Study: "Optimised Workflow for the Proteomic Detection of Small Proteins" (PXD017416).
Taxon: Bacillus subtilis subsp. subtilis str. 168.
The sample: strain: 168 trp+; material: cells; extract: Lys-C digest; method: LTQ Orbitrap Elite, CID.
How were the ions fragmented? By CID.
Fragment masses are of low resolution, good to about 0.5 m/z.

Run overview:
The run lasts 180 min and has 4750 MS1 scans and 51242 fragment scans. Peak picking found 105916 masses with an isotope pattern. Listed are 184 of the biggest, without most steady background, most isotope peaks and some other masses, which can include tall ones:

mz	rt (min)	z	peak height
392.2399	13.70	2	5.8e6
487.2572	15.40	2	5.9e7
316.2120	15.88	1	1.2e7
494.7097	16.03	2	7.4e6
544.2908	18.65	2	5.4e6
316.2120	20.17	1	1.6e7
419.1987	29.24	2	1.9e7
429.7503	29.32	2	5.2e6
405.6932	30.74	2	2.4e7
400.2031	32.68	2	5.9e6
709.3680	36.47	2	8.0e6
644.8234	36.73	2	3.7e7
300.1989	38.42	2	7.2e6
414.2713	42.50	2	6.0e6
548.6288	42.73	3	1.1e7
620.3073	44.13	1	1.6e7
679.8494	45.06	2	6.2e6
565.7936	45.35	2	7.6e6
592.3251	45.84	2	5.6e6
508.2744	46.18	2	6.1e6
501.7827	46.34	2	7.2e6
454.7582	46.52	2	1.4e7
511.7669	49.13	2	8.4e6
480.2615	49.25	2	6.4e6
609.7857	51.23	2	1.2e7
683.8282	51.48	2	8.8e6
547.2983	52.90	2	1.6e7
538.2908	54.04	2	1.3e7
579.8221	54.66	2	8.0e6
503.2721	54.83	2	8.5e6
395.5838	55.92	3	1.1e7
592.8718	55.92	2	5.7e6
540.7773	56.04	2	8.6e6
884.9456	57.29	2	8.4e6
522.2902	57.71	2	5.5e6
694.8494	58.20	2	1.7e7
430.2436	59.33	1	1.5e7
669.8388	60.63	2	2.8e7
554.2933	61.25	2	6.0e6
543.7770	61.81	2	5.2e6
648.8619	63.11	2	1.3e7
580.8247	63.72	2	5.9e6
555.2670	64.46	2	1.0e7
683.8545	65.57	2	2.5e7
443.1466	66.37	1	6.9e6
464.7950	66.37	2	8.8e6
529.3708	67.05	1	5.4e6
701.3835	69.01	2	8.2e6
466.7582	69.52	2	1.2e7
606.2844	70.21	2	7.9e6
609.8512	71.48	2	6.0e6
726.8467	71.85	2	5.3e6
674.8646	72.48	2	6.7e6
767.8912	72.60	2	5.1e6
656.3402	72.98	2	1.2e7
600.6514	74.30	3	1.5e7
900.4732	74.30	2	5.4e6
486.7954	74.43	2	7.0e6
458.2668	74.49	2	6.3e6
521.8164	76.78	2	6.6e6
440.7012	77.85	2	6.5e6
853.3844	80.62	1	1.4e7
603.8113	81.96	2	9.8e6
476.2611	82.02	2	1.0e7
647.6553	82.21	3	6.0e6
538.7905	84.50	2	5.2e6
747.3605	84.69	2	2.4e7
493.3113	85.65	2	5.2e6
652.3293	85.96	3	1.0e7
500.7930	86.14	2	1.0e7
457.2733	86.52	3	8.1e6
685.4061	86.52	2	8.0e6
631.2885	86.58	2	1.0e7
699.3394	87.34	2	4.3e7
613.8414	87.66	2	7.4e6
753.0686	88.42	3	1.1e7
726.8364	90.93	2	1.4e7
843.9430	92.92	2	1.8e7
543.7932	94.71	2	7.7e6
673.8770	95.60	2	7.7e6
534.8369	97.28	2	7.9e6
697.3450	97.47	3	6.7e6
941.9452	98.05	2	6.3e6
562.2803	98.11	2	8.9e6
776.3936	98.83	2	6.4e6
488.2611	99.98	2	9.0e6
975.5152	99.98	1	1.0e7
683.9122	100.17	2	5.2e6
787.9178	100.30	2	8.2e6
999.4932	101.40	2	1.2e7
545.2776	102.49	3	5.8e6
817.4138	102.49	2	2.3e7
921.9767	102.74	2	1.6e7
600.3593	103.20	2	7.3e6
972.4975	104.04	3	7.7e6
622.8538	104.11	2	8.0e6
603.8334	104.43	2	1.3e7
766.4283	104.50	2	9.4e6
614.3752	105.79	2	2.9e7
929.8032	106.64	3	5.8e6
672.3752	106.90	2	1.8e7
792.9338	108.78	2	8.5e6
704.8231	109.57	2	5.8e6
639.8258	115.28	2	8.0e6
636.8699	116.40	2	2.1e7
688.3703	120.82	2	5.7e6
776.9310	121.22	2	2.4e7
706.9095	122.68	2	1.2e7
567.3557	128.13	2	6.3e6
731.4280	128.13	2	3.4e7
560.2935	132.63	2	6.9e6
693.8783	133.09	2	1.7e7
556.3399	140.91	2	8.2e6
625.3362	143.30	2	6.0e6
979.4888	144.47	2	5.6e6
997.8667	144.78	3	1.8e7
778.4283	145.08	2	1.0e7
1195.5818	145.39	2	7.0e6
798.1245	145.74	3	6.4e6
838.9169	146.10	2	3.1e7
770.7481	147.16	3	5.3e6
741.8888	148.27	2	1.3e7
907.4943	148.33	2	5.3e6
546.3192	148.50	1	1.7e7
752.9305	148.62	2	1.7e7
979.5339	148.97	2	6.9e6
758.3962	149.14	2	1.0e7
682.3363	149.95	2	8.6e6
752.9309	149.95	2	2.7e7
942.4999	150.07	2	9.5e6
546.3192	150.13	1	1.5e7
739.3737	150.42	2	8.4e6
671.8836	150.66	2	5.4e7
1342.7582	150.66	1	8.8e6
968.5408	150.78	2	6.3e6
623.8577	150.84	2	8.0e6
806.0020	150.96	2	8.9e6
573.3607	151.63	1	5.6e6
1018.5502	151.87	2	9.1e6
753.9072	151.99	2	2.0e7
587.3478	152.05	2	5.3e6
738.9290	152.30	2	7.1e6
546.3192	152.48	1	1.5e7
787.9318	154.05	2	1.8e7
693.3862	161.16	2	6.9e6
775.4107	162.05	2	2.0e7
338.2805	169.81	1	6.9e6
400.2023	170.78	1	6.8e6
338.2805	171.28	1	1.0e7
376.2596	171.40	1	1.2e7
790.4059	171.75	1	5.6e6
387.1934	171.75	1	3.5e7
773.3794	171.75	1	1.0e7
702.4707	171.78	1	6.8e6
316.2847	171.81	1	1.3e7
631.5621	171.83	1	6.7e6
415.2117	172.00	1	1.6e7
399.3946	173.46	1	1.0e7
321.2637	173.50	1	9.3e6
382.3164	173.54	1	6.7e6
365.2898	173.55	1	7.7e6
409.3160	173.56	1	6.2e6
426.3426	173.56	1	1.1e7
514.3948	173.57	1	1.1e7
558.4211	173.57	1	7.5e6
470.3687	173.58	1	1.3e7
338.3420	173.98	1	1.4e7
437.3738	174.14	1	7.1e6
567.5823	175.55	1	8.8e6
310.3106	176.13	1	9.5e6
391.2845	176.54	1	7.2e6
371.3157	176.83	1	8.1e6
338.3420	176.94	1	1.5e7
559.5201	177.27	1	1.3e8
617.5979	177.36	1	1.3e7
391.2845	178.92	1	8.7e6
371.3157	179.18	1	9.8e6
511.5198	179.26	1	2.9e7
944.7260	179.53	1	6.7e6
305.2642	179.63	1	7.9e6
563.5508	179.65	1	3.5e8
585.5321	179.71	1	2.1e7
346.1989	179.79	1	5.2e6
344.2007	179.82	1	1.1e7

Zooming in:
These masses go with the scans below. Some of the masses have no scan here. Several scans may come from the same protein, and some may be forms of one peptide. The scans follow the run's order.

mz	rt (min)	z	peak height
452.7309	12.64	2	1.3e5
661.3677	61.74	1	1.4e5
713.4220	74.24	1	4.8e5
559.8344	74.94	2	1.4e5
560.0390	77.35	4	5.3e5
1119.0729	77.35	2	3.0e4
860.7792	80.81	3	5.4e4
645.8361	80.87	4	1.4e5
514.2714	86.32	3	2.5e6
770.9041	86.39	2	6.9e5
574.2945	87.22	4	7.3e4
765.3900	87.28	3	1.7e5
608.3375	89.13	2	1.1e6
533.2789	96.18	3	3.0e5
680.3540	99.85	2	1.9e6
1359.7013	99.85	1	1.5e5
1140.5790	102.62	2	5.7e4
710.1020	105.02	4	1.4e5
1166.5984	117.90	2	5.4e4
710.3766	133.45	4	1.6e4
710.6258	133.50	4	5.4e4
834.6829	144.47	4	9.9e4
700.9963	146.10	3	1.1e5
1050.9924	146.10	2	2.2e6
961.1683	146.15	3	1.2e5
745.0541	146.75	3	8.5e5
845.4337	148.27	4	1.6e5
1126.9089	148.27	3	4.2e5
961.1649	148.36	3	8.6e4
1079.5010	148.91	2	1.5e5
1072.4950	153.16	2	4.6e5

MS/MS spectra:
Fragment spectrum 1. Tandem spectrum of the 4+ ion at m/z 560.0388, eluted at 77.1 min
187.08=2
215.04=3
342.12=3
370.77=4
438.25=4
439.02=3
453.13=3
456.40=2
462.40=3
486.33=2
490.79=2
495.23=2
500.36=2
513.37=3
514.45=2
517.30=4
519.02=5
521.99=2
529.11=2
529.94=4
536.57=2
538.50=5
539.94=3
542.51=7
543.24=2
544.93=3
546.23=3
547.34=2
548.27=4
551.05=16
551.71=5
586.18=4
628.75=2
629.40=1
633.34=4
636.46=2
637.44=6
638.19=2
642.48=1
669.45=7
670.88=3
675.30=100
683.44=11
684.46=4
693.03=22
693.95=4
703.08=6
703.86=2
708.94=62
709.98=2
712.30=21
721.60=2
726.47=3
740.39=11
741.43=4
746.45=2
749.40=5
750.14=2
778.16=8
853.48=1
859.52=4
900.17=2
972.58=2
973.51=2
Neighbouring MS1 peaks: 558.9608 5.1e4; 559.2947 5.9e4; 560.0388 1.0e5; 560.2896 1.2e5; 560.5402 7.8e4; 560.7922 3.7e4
Peak annotations: y4+ at 586.18 | y17+++ at 675.30 | y5+ at 683.44 | y5+ iso1 at 684.46 | b12++ at 693.03 | y18+++ at 708.94 | b7-NH3+ at 726.47 | y6+ at 740.39 | y6+ iso1 at 741.43 | b13++ at 749.40 | b14++ at 778.16
Suggested sequence: ITLTSRAFHNDQLGPFYEK
Confidence: 99%
Source protein: Ornithine aminotransferase (rocD, P38021)

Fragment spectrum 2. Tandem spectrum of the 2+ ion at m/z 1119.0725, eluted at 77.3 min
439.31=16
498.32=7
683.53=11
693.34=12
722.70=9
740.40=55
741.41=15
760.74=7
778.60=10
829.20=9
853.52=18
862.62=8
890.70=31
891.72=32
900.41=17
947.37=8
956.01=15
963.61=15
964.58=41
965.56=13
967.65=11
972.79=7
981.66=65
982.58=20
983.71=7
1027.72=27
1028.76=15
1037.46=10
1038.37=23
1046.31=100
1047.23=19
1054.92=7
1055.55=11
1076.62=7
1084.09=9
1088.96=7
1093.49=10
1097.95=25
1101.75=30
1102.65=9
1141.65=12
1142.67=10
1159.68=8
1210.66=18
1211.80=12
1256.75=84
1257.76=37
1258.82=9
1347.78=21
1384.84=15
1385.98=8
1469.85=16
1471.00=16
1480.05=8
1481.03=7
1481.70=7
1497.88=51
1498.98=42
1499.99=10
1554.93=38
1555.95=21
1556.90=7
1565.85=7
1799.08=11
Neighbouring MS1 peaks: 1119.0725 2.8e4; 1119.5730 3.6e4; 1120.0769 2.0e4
Peak annotations: y3+ at 439.31 | b5-H2O+ at 498.32 | y5+ at 683.53 | y6+ at 740.40 | y6+ iso1 at 741.41 | y7+ at 853.52 | a8+ at 862.62 | b8+ at 890.70 | y8-H2O+ at 963.61 | y8-NH3+ at 964.58 | y8-NH3+ iso1 at 965.56 | y8+ at 981.66 | y8+ iso1 at 982.58 | b9+ at 1027.72 | b9+ iso1 at 1028.76 | b18++ at 1046.31 | b10+ at 1141.65 | b10+ iso1 at 1142.67 | y10+ at 1210.66 | y10+ iso1 at 1211.80 | b11+ at 1256.75 | b11+ iso1 at 1257.76 | y11+ at 1347.78 | b12+ at 1384.84 | b12+ iso1 at 1385.98 | a13+ at 1469.85 | b13-H2O+ at 1480.05 | b13-H2O+ iso1 at 1481.03 | b13+ at 1497.88 | b13+ iso1 at 1498.98 | b14+ at 1554.93 | b14+ iso1 at 1555.95 | y13+ at 1565.85 | b16+ at 1799.08
Suggested sequence: ITLTSRAFHNDQLGPFYEK
Confidence: 99%
Source protein: Ornithine aminotransferase (rocD, P38021)

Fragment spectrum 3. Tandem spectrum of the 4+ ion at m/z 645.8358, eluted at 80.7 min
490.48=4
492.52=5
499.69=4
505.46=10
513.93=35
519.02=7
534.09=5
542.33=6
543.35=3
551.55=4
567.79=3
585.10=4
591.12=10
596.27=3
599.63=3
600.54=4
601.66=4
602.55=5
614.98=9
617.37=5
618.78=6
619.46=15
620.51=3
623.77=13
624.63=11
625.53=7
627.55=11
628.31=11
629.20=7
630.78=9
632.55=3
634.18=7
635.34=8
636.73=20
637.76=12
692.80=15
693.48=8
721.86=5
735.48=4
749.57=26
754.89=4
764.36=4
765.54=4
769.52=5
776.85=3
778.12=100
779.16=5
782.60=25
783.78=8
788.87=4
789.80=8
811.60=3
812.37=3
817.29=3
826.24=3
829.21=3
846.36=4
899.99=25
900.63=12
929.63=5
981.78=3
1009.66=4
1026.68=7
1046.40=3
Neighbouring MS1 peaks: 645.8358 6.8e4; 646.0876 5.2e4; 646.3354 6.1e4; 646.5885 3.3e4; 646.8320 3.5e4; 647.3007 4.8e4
Compared with scan 1, the neutral mass is about 343.19 Da heavier. The peaks in common include that scan's b12++ and b13++. Moved by the same mass: that scan's y4+ to 929.63 (y7+ here), y5+ to 1026.68 (y8+ here).
Peak annotations: y4+ at 490.48 | y8++ at 513.93 | y5+ at 619.46 | y5+ iso1 at 620.51 | b12++ at 692.80 | b13++ at 749.57 | y6+ at 782.60 | y6+ iso1 at 783.78 | b16++ at 899.99 | y7+ at 929.63 | y8+ at 1026.68
Suggested sequence: ITLTSRAFHNDQLGPFYEK[Carbamyl]TAK
Confidence: 85%
Source protein: Ornithine aminotransferase (rocD, P38021)

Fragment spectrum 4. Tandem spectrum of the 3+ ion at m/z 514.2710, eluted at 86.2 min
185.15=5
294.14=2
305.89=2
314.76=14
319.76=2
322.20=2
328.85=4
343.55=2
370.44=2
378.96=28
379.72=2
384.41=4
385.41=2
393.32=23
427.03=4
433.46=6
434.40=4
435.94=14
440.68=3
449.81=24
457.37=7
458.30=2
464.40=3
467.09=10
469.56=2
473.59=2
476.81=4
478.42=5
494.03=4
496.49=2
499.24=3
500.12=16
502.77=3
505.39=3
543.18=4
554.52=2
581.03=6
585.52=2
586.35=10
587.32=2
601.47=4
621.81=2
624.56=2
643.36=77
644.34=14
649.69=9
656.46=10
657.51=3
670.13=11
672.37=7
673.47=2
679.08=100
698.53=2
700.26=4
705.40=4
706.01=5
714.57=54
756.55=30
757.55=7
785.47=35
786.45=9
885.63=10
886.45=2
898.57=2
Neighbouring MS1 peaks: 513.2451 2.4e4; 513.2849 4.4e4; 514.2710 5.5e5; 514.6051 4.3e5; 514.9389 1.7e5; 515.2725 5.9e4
Peak annotations: b2+ at 185.15 | b6++ at 328.85 | y6++ at 378.96 | b7++ at 393.32 | b8++ at 449.81 | y3+ at 457.37 | y3+ iso1 at 458.30 | b9++ at 478.42 | y8++ at 500.12 | y4+ at 586.35 | y4+ iso1 at 587.32 | y5+ at 643.36 | y5+ iso1 at 644.34 | b6+ at 656.46 | b6+ iso1 at 657.51 | y11-H2O++ at 670.13 | y11++ at 679.08 | y12++ at 714.57 | y6+ at 756.55 | y6+ iso1 at 757.55 | b7+ at 785.47 | b7+ iso1 at 786.45 | y7+ at 885.63 | y7+ iso1 at 886.45 | b8+ at 898.57
Suggested sequence: LADRSLELGEYFK
Confidence: 99%
Source protein: Ornithine aminotransferase (rocD, P38021)

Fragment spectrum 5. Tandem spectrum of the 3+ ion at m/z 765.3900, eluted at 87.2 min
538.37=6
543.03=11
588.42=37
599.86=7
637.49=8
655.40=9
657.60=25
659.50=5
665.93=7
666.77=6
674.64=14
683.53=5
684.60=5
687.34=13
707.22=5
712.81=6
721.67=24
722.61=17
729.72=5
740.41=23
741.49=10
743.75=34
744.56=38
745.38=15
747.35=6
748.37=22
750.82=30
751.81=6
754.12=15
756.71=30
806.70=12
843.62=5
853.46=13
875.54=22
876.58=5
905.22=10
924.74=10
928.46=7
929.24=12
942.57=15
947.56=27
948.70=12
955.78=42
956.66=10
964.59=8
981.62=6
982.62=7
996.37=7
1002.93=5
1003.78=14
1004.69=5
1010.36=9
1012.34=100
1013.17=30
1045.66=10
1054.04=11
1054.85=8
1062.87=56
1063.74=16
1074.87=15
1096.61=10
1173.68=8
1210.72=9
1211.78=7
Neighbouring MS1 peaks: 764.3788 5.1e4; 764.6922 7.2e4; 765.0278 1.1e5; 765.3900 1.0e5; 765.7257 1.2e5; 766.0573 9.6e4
Compared with scan 2, the neutral mass is about 57.02 Da heavier. Recurring here: scan 2's y5+, y6+, y7+, y8+ and y10+. Moved by the same mass, divided by the ion's charge: scan 2's b8+ to 947.56, b18++ to 1074.87.
Peak annotations: b9++ at 543.03 | b10++ at 599.86 | y16+++ at 637.49 | b11++ at 657.60 | y11++ at 674.64 | y5+ at 683.53 | b12++ at 721.67 | y6+ at 740.41 | y6+ iso1 at 741.49 | b14++ at 806.70 | y7+ at 853.46 | y15++ at 905.22 | b16++ at 928.46 | b8+ at 947.56 | b8+ iso1 at 948.70 | y16++ at 955.78 | y8-NH3+ at 964.59 | y8+ at 981.62 | b17++ at 1010.36 | y17++ at 1012.34 | y18++ at 1062.87 | b18++ at 1074.87 | y9+ at 1096.61 | y10+ at 1210.72 | y10+ iso1 at 1211.78
Suggested sequence: [Carbamidomethyl]-ITLTSRAFHNDQLGPFYEK
Confidence: 85%
Source protein: Ornithine aminotransferase (rocD, P38021)

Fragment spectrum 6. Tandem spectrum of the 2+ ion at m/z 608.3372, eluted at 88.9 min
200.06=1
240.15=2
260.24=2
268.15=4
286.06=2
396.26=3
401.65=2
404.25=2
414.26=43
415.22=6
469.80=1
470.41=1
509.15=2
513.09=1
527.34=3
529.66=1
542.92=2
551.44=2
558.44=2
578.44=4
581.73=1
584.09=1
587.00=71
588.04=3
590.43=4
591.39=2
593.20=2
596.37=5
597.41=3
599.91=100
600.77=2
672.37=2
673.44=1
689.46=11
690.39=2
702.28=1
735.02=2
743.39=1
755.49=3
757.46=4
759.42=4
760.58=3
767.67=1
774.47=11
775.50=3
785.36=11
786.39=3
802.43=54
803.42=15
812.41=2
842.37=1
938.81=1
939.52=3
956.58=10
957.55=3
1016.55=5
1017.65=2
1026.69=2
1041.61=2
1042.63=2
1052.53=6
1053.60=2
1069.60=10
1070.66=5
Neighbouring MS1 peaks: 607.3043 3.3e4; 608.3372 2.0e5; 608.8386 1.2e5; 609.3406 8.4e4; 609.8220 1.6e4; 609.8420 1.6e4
Peak annotations: y2+ at 260.24 | y4-H2O+ at 396.26 | b3+ at 404.25 | y4+ at 414.26 | y4+ iso1 at 415.22 | y5+ at 527.34 | b6-NH3+ at 672.37 | b6+ at 689.46 | b6+ iso1 at 690.39 | y7+ at 755.49 | a7+ at 774.47 | b7-NH3+ at 785.36 | b7-NH3+ iso1 at 786.39 | b7+ at 802.43 | b7+ iso1 at 803.42 | y8+ at 812.41 | b9-NH3+ at 939.52 | b9+ at 956.58 | b9+ iso1 at 957.55 | y10+ at 1016.55 | y10+ iso1 at 1017.65 | a10+ at 1041.61 | b10-NH3+ at 1052.53 | b10-NH3+ iso1 at 1053.60 | b10+ at 1069.60 | b10+ iso1 at 1070.66
Suggested sequence: [Carbamyl]-RGFGPMLPGIK
Confidence: 80%
Source protein: Ornithine aminotransferase (rocD, P38021), if the peptide is right

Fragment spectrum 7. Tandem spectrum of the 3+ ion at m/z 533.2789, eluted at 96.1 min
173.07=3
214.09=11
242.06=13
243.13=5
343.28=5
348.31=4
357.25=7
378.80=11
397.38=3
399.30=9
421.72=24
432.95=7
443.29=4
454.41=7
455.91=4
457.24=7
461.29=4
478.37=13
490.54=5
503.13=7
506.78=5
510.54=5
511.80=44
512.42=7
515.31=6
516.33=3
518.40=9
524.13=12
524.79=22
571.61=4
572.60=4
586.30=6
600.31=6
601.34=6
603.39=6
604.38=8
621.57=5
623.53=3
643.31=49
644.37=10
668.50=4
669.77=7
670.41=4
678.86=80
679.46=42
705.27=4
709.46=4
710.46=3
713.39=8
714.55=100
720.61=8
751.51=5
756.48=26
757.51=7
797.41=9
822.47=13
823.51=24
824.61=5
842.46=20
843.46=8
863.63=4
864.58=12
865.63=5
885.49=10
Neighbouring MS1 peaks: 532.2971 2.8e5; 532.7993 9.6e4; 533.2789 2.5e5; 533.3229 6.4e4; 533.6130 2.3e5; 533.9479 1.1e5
Against scan 4, the neutral mass is about 57.02 Da heavier. Recurring here: that scan's y3+, y4+, y5+, y6+, y6++, y7+, y11++ and y12++. Moved by the same mass, divided by the ion's charge: that scan's b2+ to 242.06, b6+ to 713.39, b7+ to 842.46, b7++ to 421.72, b8++ to 478.37.
Peak annotations: a2+ at 214.09 | b2+ at 242.06 | y6++ at 378.80 | b7++ at 421.72 | y7++ at 443.29 | y3+ at 457.24 | b8++ at 478.37 | b9++ at 506.78 | y4+ at 586.30 | b5+ at 600.31 | y5+ at 643.31 | y5+ iso1 at 644.37 | y11++ at 678.86 | b6+ at 713.39 | y12++ at 714.55 | y6+ at 756.48 | y6+ iso1 at 757.51 | b7+ at 842.46 | b7+ iso1 at 843.46 | y7+ at 885.49
Suggested sequence: [Carbamidomethyl]-LADRSLELGEYFK
Confidence: 85%
Source protein: Ornithine aminotransferase (rocD, P38021)

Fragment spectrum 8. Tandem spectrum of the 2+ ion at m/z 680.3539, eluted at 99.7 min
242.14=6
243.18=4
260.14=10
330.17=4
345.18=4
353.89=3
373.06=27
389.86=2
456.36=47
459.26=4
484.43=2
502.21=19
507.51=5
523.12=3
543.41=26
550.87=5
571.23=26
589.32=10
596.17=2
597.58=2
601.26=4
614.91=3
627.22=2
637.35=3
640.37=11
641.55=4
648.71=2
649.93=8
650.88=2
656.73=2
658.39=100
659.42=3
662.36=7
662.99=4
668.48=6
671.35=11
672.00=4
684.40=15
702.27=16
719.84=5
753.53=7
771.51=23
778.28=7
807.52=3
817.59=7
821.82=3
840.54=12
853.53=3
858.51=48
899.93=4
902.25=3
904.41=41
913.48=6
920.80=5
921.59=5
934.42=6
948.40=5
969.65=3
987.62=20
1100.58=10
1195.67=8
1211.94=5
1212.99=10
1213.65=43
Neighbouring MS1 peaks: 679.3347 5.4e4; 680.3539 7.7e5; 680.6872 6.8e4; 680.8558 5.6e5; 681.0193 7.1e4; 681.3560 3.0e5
Peak annotations: b2-H2O+ at 242.14 | b2+ at 260.14 | a3+ at 345.18 | b3+ at 373.06 | y4+ at 456.36 | b4+ at 502.21 | y5+ at 543.41 | y10++ at 550.87 | b5-H2O+ at 571.23 | b5+ at 589.32 | y6-H2O+ at 640.37 | y6-H2O+ iso1 at 641.55 | y6+ at 658.39 | y6+ iso1 at 659.42 | prec-H2O++ at 671.35 | b6-H2O+ at 684.40 | b6+ at 702.27 | y7-H2O+ at 753.53 | y7+ at 771.51 | y8-H2O+ at 840.54 | y8+ at 858.51 | b8+ at 904.41 | y9-H2O+ at 969.65 | y9+ at 987.62 | b10+ or y10+ at 1100.58 | b11-H2O+ at 1195.67 | b11+ at 1213.65
Suggested sequence: [Carbamyl]-SELESIDSPVIK
Confidence: 90%
Source protein: Ornithine aminotransferase (rocD, P38021)

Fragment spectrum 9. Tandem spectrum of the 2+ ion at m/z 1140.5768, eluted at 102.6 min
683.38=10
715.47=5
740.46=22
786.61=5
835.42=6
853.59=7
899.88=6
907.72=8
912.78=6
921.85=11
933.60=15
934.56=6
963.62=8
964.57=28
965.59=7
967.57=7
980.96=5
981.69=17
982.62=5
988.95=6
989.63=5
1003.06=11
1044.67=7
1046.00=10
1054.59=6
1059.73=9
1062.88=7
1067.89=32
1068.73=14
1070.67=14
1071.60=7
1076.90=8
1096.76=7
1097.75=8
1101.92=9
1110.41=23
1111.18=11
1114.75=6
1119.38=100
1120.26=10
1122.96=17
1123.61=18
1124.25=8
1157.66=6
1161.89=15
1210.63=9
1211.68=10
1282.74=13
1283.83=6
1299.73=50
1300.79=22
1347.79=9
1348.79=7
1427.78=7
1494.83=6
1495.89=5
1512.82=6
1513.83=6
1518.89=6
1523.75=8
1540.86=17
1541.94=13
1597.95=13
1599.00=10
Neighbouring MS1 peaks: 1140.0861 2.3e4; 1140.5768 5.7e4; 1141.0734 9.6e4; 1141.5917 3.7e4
Compared with scan 5, the neutral mass is about 14.01 Da lighter. The peaks in common include scan 5's y5+, y6+, y7+, y8+, y9+ and y10+. Shifted by that mass, divided by the ion's charge: that scan's b8+ to 933.60, b18++ to 1067.89.
Peak annotations: y5+ at 683.38 | b6+ at 715.47 | y6+ at 740.46 | b7+ at 786.61 | y7-H2O+ at 835.42 | y7+ at 853.59 | b8+ at 933.60 | b8+ iso1 at 934.56 | y8-H2O+ at 963.62 | y8-NH3+ at 964.57 | y8-NH3+ iso1 at 965.59 | y8+ at 981.69 | y8+ iso1 at 982.62 | b17++ or y17-H2O++ at 1003.06 | b18++ at 1067.89 | b9+ at 1070.67 | b9+ iso1 at 1071.60 | y9+ at 1096.76 | y10+ at 1210.63 | b11-NH3+ at 1282.74 | b11-NH3+ iso1 at 1283.83 | b11+ at 1299.73 | b11+ iso1 at 1300.79 | y11+ at 1347.79 | y11+ iso1 at 1348.79 | b12+ at 1427.78 | y12+ at 1494.83 | y12+ iso1 at 1495.89 | b13-NH3+ at 1523.75 | b13+ at 1540.86 | b13+ iso1 at 1541.94 | b14+ at 1597.95 | b14+ iso1 at 1599.00
Suggested sequence: [Carbamyl]-ITLTSRAFHNDQLGPFYEK
Confidence: 85%
Source protein: Ornithine aminotransferase (rocD, P38021)

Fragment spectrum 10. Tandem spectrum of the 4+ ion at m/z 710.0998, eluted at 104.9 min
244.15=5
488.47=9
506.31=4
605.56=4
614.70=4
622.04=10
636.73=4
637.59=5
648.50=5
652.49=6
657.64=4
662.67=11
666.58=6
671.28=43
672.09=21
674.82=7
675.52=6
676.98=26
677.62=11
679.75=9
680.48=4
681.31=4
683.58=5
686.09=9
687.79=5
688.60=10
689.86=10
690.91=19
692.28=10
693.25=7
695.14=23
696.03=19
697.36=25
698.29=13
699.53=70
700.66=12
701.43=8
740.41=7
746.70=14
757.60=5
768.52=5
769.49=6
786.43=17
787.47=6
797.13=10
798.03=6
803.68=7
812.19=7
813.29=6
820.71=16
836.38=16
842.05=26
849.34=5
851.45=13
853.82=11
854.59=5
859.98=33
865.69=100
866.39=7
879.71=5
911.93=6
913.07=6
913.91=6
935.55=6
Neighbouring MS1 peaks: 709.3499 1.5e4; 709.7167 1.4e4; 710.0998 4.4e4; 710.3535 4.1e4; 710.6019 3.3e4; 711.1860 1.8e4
Peak annotations: b6-NH3+ at 697.36 | b6-NH3+ iso1 at 698.29 | y6+ at 740.41 | y19+++ at 746.70 | y7-NH3+ at 836.38 | y22+++ at 851.45
Suggested sequence: [Carbamyl]-DQADKITLTSRAFHNDQLGPFYEK
Confidence: 45%
Alternatives: DQADK[Carbamyl]ITLTSRAFHNDQLGPFYEK, 35%
Source protein: Ornithine aminotransferase (rocD, P38021), if the peptide is right

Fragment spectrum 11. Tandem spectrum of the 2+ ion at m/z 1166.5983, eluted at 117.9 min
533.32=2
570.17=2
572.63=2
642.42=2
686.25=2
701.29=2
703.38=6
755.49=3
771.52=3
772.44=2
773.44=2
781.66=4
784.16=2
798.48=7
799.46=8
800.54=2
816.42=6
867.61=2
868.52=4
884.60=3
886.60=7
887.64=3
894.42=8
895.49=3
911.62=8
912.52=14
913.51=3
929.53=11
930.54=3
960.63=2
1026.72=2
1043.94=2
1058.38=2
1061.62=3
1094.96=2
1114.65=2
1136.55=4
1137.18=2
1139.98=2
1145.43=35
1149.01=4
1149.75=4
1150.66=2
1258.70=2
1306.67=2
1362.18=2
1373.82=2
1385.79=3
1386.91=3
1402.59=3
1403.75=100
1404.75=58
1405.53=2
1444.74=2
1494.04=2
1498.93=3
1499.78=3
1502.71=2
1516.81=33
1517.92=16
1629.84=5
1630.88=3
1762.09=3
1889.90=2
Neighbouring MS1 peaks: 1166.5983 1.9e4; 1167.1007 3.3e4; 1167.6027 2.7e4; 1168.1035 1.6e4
Peak annotations: y5+ at 533.32 | b7-H2O+ at 798.48 | b7-NH3+ at 799.46 | b7-NH3+ iso1 at 800.54 | b7+ at 816.42 | y9-NH3+ at 886.60 | y9-NH3+ iso1 at 887.64 | b8-H2O+ at 911.62 | b8-NH3+ at 912.52 | b8-NH3+ iso1 at 913.51 | b8+ at 929.53 | b8+ iso1 at 930.54 | y10+ at 960.63 | y11+ at 1061.62 | y14-H2O+ at 1385.79 | y14-H2O+ iso1 at 1386.91 | y14+ at 1403.75 | y14+ iso1 at 1404.75 | y15-H2O+ at 1498.93 | y15+ at 1516.81 | y15+ iso1 at 1517.92 | y18+ at 1889.90
Suggested sequence: [Carbamyl]-LTGKEMILPMNTGAEAVESAVK
Confidence: 65%
Alternatives: LTGK[Carbamyl]EMILPMNTGAEAVESAVK, 15%
Source protein: Ornithine aminotransferase (rocD, P38021)

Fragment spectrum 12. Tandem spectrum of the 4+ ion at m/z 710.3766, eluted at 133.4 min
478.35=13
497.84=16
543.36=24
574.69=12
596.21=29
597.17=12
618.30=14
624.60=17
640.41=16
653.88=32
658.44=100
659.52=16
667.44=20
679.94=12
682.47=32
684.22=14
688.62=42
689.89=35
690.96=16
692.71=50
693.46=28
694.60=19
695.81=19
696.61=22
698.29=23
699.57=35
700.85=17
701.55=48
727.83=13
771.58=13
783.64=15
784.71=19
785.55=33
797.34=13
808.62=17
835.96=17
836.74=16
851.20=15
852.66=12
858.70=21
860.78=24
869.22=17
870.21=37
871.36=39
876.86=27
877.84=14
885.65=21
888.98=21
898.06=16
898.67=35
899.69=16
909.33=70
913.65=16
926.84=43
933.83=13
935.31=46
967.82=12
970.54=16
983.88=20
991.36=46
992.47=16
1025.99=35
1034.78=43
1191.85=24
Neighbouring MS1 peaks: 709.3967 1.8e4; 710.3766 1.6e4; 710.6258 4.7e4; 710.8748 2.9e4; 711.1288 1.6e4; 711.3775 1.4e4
Relative to scan 4, the neutral mass is about 1297.69 Da heavier. Shared peaks include that scan's b7+, b8+ and b9++.
Peak annotations: b9++ at 478.35 | y5+ or b5+ at 543.36 | b11++ at 624.60 | y6-H2O+ at 640.41 | y6+ at 658.44 | y6+ iso1 at 659.52 | b12++ at 698.29 | y7+ at 771.58 | b7+ at 785.55 | y8+ at 858.70 | b15++ at 870.21 | b8+ at 898.67 | b8+ iso1 at 899.69 | y24+++ at 909.33 | b16++ at 926.84 | b17++ at 991.36 | b18++ at 1034.78
Suggested sequence: LADRSLELGEYFKSELESIDSPVIK
Confidence: 99%
Source protein: Ornithine aminotransferase (rocD, P38021)

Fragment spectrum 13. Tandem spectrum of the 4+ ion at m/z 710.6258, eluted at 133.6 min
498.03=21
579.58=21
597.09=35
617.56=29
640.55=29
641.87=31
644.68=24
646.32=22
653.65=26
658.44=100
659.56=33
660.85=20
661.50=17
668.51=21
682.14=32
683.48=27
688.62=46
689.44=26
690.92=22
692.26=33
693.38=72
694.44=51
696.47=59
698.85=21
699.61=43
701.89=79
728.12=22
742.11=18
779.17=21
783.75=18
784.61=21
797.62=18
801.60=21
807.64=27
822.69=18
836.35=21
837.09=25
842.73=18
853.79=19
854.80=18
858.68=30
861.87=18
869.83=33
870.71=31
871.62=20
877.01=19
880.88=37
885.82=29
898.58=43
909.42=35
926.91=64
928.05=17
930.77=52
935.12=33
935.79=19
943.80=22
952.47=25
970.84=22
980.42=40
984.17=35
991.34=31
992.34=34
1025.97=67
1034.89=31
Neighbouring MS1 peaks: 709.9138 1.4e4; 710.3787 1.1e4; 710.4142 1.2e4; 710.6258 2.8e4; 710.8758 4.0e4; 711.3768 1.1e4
Peak annotations: no ion series assigned
Suggested sequence: not identified

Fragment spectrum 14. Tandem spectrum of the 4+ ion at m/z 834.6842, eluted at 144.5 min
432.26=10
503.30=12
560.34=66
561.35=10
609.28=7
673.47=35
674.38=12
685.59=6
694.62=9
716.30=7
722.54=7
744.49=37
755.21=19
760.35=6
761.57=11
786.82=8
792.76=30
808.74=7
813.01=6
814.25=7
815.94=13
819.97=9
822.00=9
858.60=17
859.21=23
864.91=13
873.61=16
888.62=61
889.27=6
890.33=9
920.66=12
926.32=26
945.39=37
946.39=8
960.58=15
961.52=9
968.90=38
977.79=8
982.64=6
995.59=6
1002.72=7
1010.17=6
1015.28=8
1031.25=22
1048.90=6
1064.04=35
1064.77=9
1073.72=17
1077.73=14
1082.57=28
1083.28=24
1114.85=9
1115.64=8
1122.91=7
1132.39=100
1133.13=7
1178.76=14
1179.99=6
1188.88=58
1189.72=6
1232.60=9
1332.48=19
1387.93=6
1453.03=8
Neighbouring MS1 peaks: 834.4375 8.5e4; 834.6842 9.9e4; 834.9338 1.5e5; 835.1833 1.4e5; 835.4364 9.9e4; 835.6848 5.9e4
Peak annotations: y3+ at 432.26 | y4+ at 503.30 | y5+ at 560.34 | y5+ iso1 at 561.35 | y6+ at 673.47 | y6+ iso1 at 674.38 | b13++ at 722.54 | y7+ at 744.49 | b20+++ at 755.21 | b21+++ at 792.76 | b22+++ at 822.00 | y8+ at 873.61 | b24+++ at 888.62 | b25+++ at 926.32 | b26+++ at 945.39 | y9+ at 960.58 | y9+ iso1 at 961.52 | b17++ at 977.79 | b29+++ at 1064.04 | y10+ or b19-H2O++ at 1073.72 | b19++ at 1082.57 | b20++ at 1132.39 | b21++ at 1188.88 | b22++ at 1232.60 | b24++ at 1332.48 | b27++ at 1453.03
Suggested sequence: EIIDQTSHYGANNYHPLPIVISEALGAWVK
Confidence: 90%
Source protein: Ornithine aminotransferase (rocD, P38021)

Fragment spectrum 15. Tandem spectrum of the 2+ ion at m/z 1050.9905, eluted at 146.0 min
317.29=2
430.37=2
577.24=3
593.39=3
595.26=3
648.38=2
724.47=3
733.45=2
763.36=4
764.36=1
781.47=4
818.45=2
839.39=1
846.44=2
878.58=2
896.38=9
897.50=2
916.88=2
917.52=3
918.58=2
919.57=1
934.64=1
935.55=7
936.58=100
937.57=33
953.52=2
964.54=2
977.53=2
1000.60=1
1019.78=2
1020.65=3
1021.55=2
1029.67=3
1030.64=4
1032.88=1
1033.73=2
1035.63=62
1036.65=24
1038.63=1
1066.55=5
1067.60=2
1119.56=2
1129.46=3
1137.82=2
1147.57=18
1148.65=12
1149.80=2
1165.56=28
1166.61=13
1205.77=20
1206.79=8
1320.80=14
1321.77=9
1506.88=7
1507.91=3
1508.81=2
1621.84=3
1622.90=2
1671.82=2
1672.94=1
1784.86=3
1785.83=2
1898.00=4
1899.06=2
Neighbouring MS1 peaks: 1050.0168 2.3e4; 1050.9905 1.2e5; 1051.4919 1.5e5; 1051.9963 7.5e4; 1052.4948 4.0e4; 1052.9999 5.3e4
Peak annotations: y3+ at 317.29 | y4+ at 430.37 | b5-H2O+ at 577.24 | y5+ at 593.39 | b5+ at 595.26 | y6+ at 724.47 | b6-H2O+ at 763.36 | b6+ at 781.47 | b7+ at 896.38 | b7+ iso1 at 897.50 | b8-H2O+ at 935.55 | y8+ at 936.58 | y8+ iso1 at 937.57 | b8+ at 953.52 | y9+ at 1035.63 | y9+ iso1 at 1036.65 | b9+ at 1066.55 | b9+ iso1 at 1067.60 | b10-H2O+ at 1147.57 | b10+ at 1165.56 | b10+ iso1 at 1166.61 | y11+ at 1205.77 | y11+ iso1 at 1206.79 | y12+ at 1320.80 | y12+ iso1 at 1321.77 | y13+ at 1506.88 | y13+ iso1 at 1507.91 | y14+ at 1621.84 | y14+ iso1 at 1622.90 | b14+ at 1671.82 | b14+ iso1 at 1672.94 | b15+ at 1784.86 | b15+ iso1 at 1785.83 | b16+ at 1898.00 | b16+ iso1 at 1899.06
Suggested sequence: TFAC[Carbamidomethyl]DWDGIVPDMYILGK
Confidence: 99%
Source protein: Ornithine aminotransferase (rocD, P38021)

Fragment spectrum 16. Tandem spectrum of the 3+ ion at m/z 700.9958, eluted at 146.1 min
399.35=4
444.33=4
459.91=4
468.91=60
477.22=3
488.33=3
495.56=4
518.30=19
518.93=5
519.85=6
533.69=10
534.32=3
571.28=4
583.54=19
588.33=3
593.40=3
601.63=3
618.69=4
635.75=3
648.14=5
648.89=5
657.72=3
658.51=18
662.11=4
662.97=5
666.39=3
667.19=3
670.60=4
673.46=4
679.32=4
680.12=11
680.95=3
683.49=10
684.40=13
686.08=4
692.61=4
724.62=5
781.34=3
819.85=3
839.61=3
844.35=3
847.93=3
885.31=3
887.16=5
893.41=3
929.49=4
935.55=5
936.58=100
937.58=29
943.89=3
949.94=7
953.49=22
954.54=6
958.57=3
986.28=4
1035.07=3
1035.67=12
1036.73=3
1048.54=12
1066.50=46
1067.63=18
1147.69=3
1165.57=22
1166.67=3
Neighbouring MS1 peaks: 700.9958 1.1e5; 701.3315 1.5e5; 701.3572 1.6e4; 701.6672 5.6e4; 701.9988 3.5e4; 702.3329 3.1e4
Same neutral mass as scan 15, in a different charge state and at about the same time. Recurring here: that scan's b6+, b8+, b9+, b10+, y5+, y6+, y8+ and y9+.
Peak annotations: y8++ at 468.91 | y9++ at 518.30 | b9++ at 533.69 | b10++ at 583.54 | y5+ at 593.40 | y6+ at 724.62 | b6+ at 781.34 | y7+ at 839.61 | y8+ at 936.58 | y8+ iso1 at 937.58 | b8+ at 953.49 | b8+ iso1 at 954.54 | y9+ at 1035.67 | y9+ iso1 at 1036.73 | b9-H2O+ at 1048.54 | b9+ at 1066.50 | b9+ iso1 at 1067.63 | b10+ at 1165.57 | b10+ iso1 at 1166.67
Suggested sequence: TFAC[Carbamidomethyl]DWDGIVPDMYILGK
Confidence: 90%
Source protein: Ornithine aminotransferase (rocD, P38021)

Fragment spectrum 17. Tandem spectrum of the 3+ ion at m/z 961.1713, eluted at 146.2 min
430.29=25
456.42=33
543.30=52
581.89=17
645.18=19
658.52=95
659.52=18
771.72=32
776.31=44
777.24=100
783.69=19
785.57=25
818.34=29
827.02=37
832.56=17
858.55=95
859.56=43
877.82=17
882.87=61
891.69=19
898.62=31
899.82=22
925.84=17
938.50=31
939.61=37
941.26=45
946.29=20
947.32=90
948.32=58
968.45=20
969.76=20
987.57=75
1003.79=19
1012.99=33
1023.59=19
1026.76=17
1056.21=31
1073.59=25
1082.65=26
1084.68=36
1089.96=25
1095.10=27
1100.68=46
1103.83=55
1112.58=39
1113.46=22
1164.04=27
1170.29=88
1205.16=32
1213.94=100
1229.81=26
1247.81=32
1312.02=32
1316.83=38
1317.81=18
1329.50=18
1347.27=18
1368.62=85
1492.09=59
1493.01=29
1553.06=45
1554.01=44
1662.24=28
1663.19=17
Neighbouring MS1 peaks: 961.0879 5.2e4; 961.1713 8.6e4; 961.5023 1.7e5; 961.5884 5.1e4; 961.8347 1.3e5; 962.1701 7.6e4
Relative to scan 12, the neutral mass is about 43.01 Da heavier. Shared peaks include scan 12's b7+, b8+, y6+, y7+ and y8+. Shifted by that mass, divided by the ion's charge: that scan's b15++ to 891.69, b17++ to 1012.99, b18++ to 1056.21.
Peak annotations: y4+ at 456.42 | y5+ or b5+ at 543.30 | y6+ at 658.52 | y6+ iso1 at 659.52 | y7+ at 771.72 | b13++ at 783.69 | b7+ at 785.57 | y14++ or b14-H2O++ at 818.34 | b14++ at 827.02 | y8+ at 858.55 | y8+ iso1 at 859.56 | b15++ at 891.69 | b8+ at 898.62 | y9+ at 987.57 | b17-H2O++ at 1003.79 | b17++ at 1012.99 | b18++ at 1056.21 | y10-H2O+ at 1082.65 | b10+ at 1084.68 | y10+ at 1100.68 | b19++ at 1112.58 | y20++ or b20++ at 1170.29 | y21++ or b21++ at 1213.94 | y11+ at 1229.81 | b11+ at 1247.81 | b23++ at 1312.02 | y12+ at 1316.83 | y12+ iso1 at 1317.81 | b24++ at 1368.62
Suggested sequence: LADRSLELGEYFK[Carbamyl]SELESIDSPVIK
Confidence: 85%
Source protein: Ornithine aminotransferase (rocD, P38021)

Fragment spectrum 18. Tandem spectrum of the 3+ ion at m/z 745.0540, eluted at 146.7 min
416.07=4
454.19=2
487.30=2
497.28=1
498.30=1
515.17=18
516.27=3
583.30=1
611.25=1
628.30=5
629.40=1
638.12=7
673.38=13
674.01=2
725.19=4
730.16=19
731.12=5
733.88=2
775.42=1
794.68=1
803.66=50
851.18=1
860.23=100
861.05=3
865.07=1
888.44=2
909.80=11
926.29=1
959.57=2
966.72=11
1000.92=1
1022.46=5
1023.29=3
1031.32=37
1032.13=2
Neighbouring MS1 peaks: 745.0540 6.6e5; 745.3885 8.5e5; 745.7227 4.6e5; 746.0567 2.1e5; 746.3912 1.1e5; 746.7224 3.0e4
Peak annotations: b3+ at 416.07 | b4+ at 515.17 | b4+ iso1 at 516.27 | b5+ at 628.30 | b5+ iso1 at 629.40 | y12++ at 638.12 | y13++ at 673.38 | y14++ at 730.16 | y15++ at 803.66 | y16++ at 860.23 | y17++ at 909.80 | y18++ at 966.72 | y19++ at 1031.32
Suggested sequence: [Carbamyl]-EENVLFIADEIQTGLGRTGK
Confidence: 40%
Source protein: Ornithine aminotransferase (rocD, P38021), if the peptide is right

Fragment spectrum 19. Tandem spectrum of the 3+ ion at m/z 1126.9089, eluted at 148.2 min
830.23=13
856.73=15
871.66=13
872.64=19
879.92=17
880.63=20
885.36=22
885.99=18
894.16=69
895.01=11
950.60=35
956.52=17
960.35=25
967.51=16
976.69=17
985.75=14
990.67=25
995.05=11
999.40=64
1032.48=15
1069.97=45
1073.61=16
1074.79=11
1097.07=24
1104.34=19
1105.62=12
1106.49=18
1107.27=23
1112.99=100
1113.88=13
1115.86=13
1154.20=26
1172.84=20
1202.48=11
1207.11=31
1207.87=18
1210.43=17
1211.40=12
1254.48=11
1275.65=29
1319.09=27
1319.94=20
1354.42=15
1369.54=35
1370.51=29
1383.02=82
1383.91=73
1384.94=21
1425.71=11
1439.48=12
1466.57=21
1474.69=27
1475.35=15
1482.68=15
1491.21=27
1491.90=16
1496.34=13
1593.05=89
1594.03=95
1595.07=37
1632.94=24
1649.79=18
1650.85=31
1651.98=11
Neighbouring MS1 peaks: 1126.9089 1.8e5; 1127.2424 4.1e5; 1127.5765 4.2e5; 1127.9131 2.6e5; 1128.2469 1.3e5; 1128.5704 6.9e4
Peak annotations: b15++ at 894.16 | b8+ at 967.51 | b17++ at 999.40 | y29+++ at 1069.97 | y10+ at 1073.61 | y10+ iso1 at 1074.79 | y20++ at 1097.07 | b19++ at 1104.34 | y11+ at 1172.84 | y22++ at 1207.11 | b21++ at 1210.43 | y24++ at 1319.09 | y25++ at 1369.54 | y13+ at 1383.02 | y13+ iso1 at 1383.91 | b27++ at 1474.69 | y27++ at 1491.21 | y15+ at 1593.05 | y15+ iso1 at 1594.03 | b14+ at 1649.79
Suggested sequence: [Carbamyl]-EIIDQTSHYGANNYHPLPIVISEALGAWVK
Confidence: 30%
Source protein: Ornithine aminotransferase (rocD, P38021), if the peptide is right

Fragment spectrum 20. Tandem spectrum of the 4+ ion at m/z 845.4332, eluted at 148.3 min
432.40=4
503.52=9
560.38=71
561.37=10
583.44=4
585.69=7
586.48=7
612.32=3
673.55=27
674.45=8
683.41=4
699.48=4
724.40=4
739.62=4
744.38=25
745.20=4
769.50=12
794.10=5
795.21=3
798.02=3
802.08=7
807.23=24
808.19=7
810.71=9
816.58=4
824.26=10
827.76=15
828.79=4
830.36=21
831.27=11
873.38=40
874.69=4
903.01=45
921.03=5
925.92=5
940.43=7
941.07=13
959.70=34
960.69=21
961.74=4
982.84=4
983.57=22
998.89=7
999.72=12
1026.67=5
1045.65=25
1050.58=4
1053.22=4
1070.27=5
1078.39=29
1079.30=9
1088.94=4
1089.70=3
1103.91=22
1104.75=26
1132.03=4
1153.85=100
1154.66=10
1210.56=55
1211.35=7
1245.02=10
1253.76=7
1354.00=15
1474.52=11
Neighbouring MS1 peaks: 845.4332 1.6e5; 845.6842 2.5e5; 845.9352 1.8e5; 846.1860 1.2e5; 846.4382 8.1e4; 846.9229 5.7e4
Peak annotations: no ion series assigned
Suggested sequence: unknown

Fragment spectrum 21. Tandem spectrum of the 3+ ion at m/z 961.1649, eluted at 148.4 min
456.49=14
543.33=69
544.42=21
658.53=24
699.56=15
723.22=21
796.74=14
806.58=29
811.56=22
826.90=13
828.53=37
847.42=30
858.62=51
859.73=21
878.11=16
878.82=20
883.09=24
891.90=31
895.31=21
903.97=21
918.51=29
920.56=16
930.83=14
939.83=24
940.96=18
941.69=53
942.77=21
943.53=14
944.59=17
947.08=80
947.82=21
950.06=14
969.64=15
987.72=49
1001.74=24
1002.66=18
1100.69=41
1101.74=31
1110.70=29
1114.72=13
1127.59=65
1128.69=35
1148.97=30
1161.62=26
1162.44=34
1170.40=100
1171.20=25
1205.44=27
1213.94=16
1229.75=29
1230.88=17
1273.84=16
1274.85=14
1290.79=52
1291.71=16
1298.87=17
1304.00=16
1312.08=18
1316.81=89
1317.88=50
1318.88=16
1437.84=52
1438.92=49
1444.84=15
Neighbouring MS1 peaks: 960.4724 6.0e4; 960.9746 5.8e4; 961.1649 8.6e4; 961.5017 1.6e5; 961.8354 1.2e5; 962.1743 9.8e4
Peak annotations: y4+ at 456.49 | y5+ at 543.33 | y5+ iso1 at 544.42 | y6+ at 658.53 | b6+ at 699.56 | y13++ at 723.22 | y14++ at 796.74 | b7-NH3+ at 811.56 | b14++ at 826.90 | b7+ at 828.53 | y22+++ at 847.42 | y8+ at 858.62 | y8+ iso1 at 859.73 | y15++ at 878.11 | b15++ at 891.90 | b8+ at 941.69 | y9-H2O+ at 969.64 | y9+ at 987.72 | y10+ at 1100.69 | y10+ iso1 at 1101.74 | b10-NH3+ at 1110.70 | b10+ at 1127.59 | b10+ iso1 at 1128.69 | y20++ at 1148.97 | b20++ at 1170.40 | b21++ at 1213.94 | y11+ at 1229.75 | y11+ iso1 at 1230.88 | b11+ at 1290.79 | b11+ iso1 at 1291.71 | b23++ at 1312.08 | y12+ at 1316.81 | y12+ iso1 at 1317.88 | b12+ at 1437.84 | b12+ iso1 at 1438.92 | y13+ at 1444.84
Suggested sequence: [Carbamyl]-LADRSLELGEYFKSELESIDSPVIK
Confidence: 50%
Source protein: Ornithine aminotransferase (rocD, P38021), if the peptide is right

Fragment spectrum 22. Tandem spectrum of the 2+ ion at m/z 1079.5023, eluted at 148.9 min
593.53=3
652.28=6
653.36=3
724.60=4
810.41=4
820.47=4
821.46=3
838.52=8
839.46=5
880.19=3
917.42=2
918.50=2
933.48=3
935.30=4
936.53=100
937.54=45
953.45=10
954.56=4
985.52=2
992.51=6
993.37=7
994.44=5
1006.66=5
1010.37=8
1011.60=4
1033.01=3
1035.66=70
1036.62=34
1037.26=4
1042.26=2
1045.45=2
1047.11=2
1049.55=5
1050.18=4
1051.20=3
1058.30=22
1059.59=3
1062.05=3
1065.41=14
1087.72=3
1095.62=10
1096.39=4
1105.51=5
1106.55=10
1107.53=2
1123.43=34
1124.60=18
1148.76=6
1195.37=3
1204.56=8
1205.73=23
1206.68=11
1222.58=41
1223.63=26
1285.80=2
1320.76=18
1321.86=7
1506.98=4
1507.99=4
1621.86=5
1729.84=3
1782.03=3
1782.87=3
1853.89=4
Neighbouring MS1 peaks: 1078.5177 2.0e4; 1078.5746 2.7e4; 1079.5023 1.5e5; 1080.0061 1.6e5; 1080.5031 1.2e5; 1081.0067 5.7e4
Against scan 15, this peptide measures about 57.02 Da heavier. Recurring here: that scan's y5+, y6+, y8+, y9+, y11+, y12+ and y14+. Moved by the same mass: scan 15's b5+ to 652.28, b6+ to 838.52, b7+ to 953.45, b8+ to 1010.37, b9+ to 1123.43.
Peak annotations: y5+ at 593.53 | b5+ at 652.28 | b5+ iso1 at 653.36 | y6+ at 724.60 | a6+ at 810.41 | b6-H2O+ at 820.47 | b6+ at 838.52 | y7+ at 839.46 | y8-H2O+ at 918.50 | b7-H2O+ at 935.30 | y8+ at 936.53 | y8+ iso1 at 937.54 | b7+ at 953.45 | b7+ iso1 at 954.56 | b8-H2O+ at 992.51 | b8-NH3+ at 993.37 | b8-NH3+ iso1 at 994.44 | b8+ at 1010.37 | y9+ at 1035.66 | y9+ iso1 at 1036.62 | b9-H2O+ at 1105.51 | b9+ at 1123.43 | b9+ iso1 at 1124.60 | y10+ at 1148.76 | b10-H2O+ at 1204.56 | y11+ at 1205.73 | y11+ iso1 at 1206.68 | b10+ at 1222.58 | b10+ iso1 at 1223.63 | y12+ at 1320.76 | y12+ iso1 at 1321.86 | y14+ at 1621.86 | y15+ at 1782.03 | y15+ iso1 at 1782.87
Suggested sequence: [Carbamidomethyl]-TFAC[Carbamidomethyl]DWDGIVPDMYILGK
Confidence: 70%
Source protein: Ornithine aminotransferase (rocD, P38021), if the peptide is right

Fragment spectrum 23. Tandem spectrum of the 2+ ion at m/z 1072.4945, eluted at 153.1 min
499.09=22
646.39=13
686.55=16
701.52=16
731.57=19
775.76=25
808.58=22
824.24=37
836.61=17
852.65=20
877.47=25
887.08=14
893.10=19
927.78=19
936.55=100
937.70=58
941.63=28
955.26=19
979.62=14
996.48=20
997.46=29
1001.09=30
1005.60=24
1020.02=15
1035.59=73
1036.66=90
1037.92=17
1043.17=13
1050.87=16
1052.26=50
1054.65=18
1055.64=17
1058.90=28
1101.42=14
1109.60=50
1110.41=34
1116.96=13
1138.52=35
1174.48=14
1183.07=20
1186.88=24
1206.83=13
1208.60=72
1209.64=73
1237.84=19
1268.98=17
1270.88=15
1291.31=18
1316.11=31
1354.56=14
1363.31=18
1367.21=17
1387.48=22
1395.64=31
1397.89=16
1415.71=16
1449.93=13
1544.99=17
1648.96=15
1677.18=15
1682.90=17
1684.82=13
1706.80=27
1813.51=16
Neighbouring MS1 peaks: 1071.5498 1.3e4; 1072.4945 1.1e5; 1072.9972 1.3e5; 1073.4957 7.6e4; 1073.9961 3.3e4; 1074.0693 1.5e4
Peak annotations: no ion series assigned
Suggested sequence: unidentified

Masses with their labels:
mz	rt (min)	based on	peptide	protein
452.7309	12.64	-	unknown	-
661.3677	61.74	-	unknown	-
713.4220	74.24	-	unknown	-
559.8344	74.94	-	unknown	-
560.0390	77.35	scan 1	ITLTSRAFHNDQLGPFYEK	rocD
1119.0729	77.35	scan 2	ITLTSRAFHNDQLGPFYEK	rocD
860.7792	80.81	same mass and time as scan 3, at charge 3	ITLTSRAFHNDQLGPFYEK[Carbamyl]TAK	rocD
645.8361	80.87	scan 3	ITLTSRAFHNDQLGPFYEK[Carbamyl]TAK	rocD
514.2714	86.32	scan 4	LADRSLELGEYFK	rocD
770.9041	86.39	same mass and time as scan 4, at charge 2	LADRSLELGEYFK	rocD
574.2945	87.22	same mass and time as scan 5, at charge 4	[Carbamidomethyl]-ITLTSRAFHNDQLGPFYEK	rocD
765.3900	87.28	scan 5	[Carbamidomethyl]-ITLTSRAFHNDQLGPFYEK	rocD
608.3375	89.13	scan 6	[Carbamyl]-RGFGPMLPGIK (uncertain)	rocD, if the peptide is right
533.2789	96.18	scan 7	[Carbamidomethyl]-LADRSLELGEYFK	rocD
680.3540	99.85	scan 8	[Carbamyl]-SELESIDSPVIK	rocD
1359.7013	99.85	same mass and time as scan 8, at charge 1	[Carbamyl]-SELESIDSPVIK	rocD
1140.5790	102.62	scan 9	[Carbamyl]-ITLTSRAFHNDQLGPFYEK	rocD
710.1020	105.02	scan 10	[Carbamyl]-DQADKITLTSRAFHNDQLGPFYEK (only a guess)	rocD, if the peptide is right
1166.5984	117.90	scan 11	[Carbamyl]-LTGKEMILPMNTGAEAVESAVK (site uncertain)	rocD
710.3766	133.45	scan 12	LADRSLELGEYFKSELESIDSPVIK	rocD
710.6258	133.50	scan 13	unknown	-
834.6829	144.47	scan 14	EIIDQTSHYGANNYHPLPIVISEALGAWVK	rocD
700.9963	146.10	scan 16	TFAC[Carbamidomethyl]DWDGIVPDMYILGK	rocD
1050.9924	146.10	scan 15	TFAC[Carbamidomethyl]DWDGIVPDMYILGK	rocD
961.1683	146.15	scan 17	LADRSLELGEYFK[Carbamyl]SELESIDSPVIK	rocD
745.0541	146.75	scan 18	[Carbamyl]-EENVLFIADEIQTGLGRTGK (only a guess)	rocD, if the peptide is right
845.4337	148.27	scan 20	unknown	-
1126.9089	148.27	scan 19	[Carbamyl]-EIIDQTSHYGANNYHPLPIVISEALGAWVK (only a guess)	rocD, if the peptide is right
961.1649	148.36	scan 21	[Carbamyl]-LADRSLELGEYFKSELESIDSPVIK (only a guess)	rocD, if the peptide is right
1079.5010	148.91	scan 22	[Carbamidomethyl]-TFAC[Carbamidomethyl]DWDGIVPDMYILGK (uncertain)	rocD, if the peptide is right
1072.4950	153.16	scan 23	unknown	-

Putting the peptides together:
- Scans 1, 2, 3, 4, 5, 7, 8, 9, 11, 12, 14, 15, 16 and 17: 8 peptides of Ornithine aminotransferase (rocD, P38021). These scans cover residues 9-38, 75-118, 241-258 and 311-335 of its 401 residues. Scans 6, 10, 18, 19, 21 and 22 may belong here too.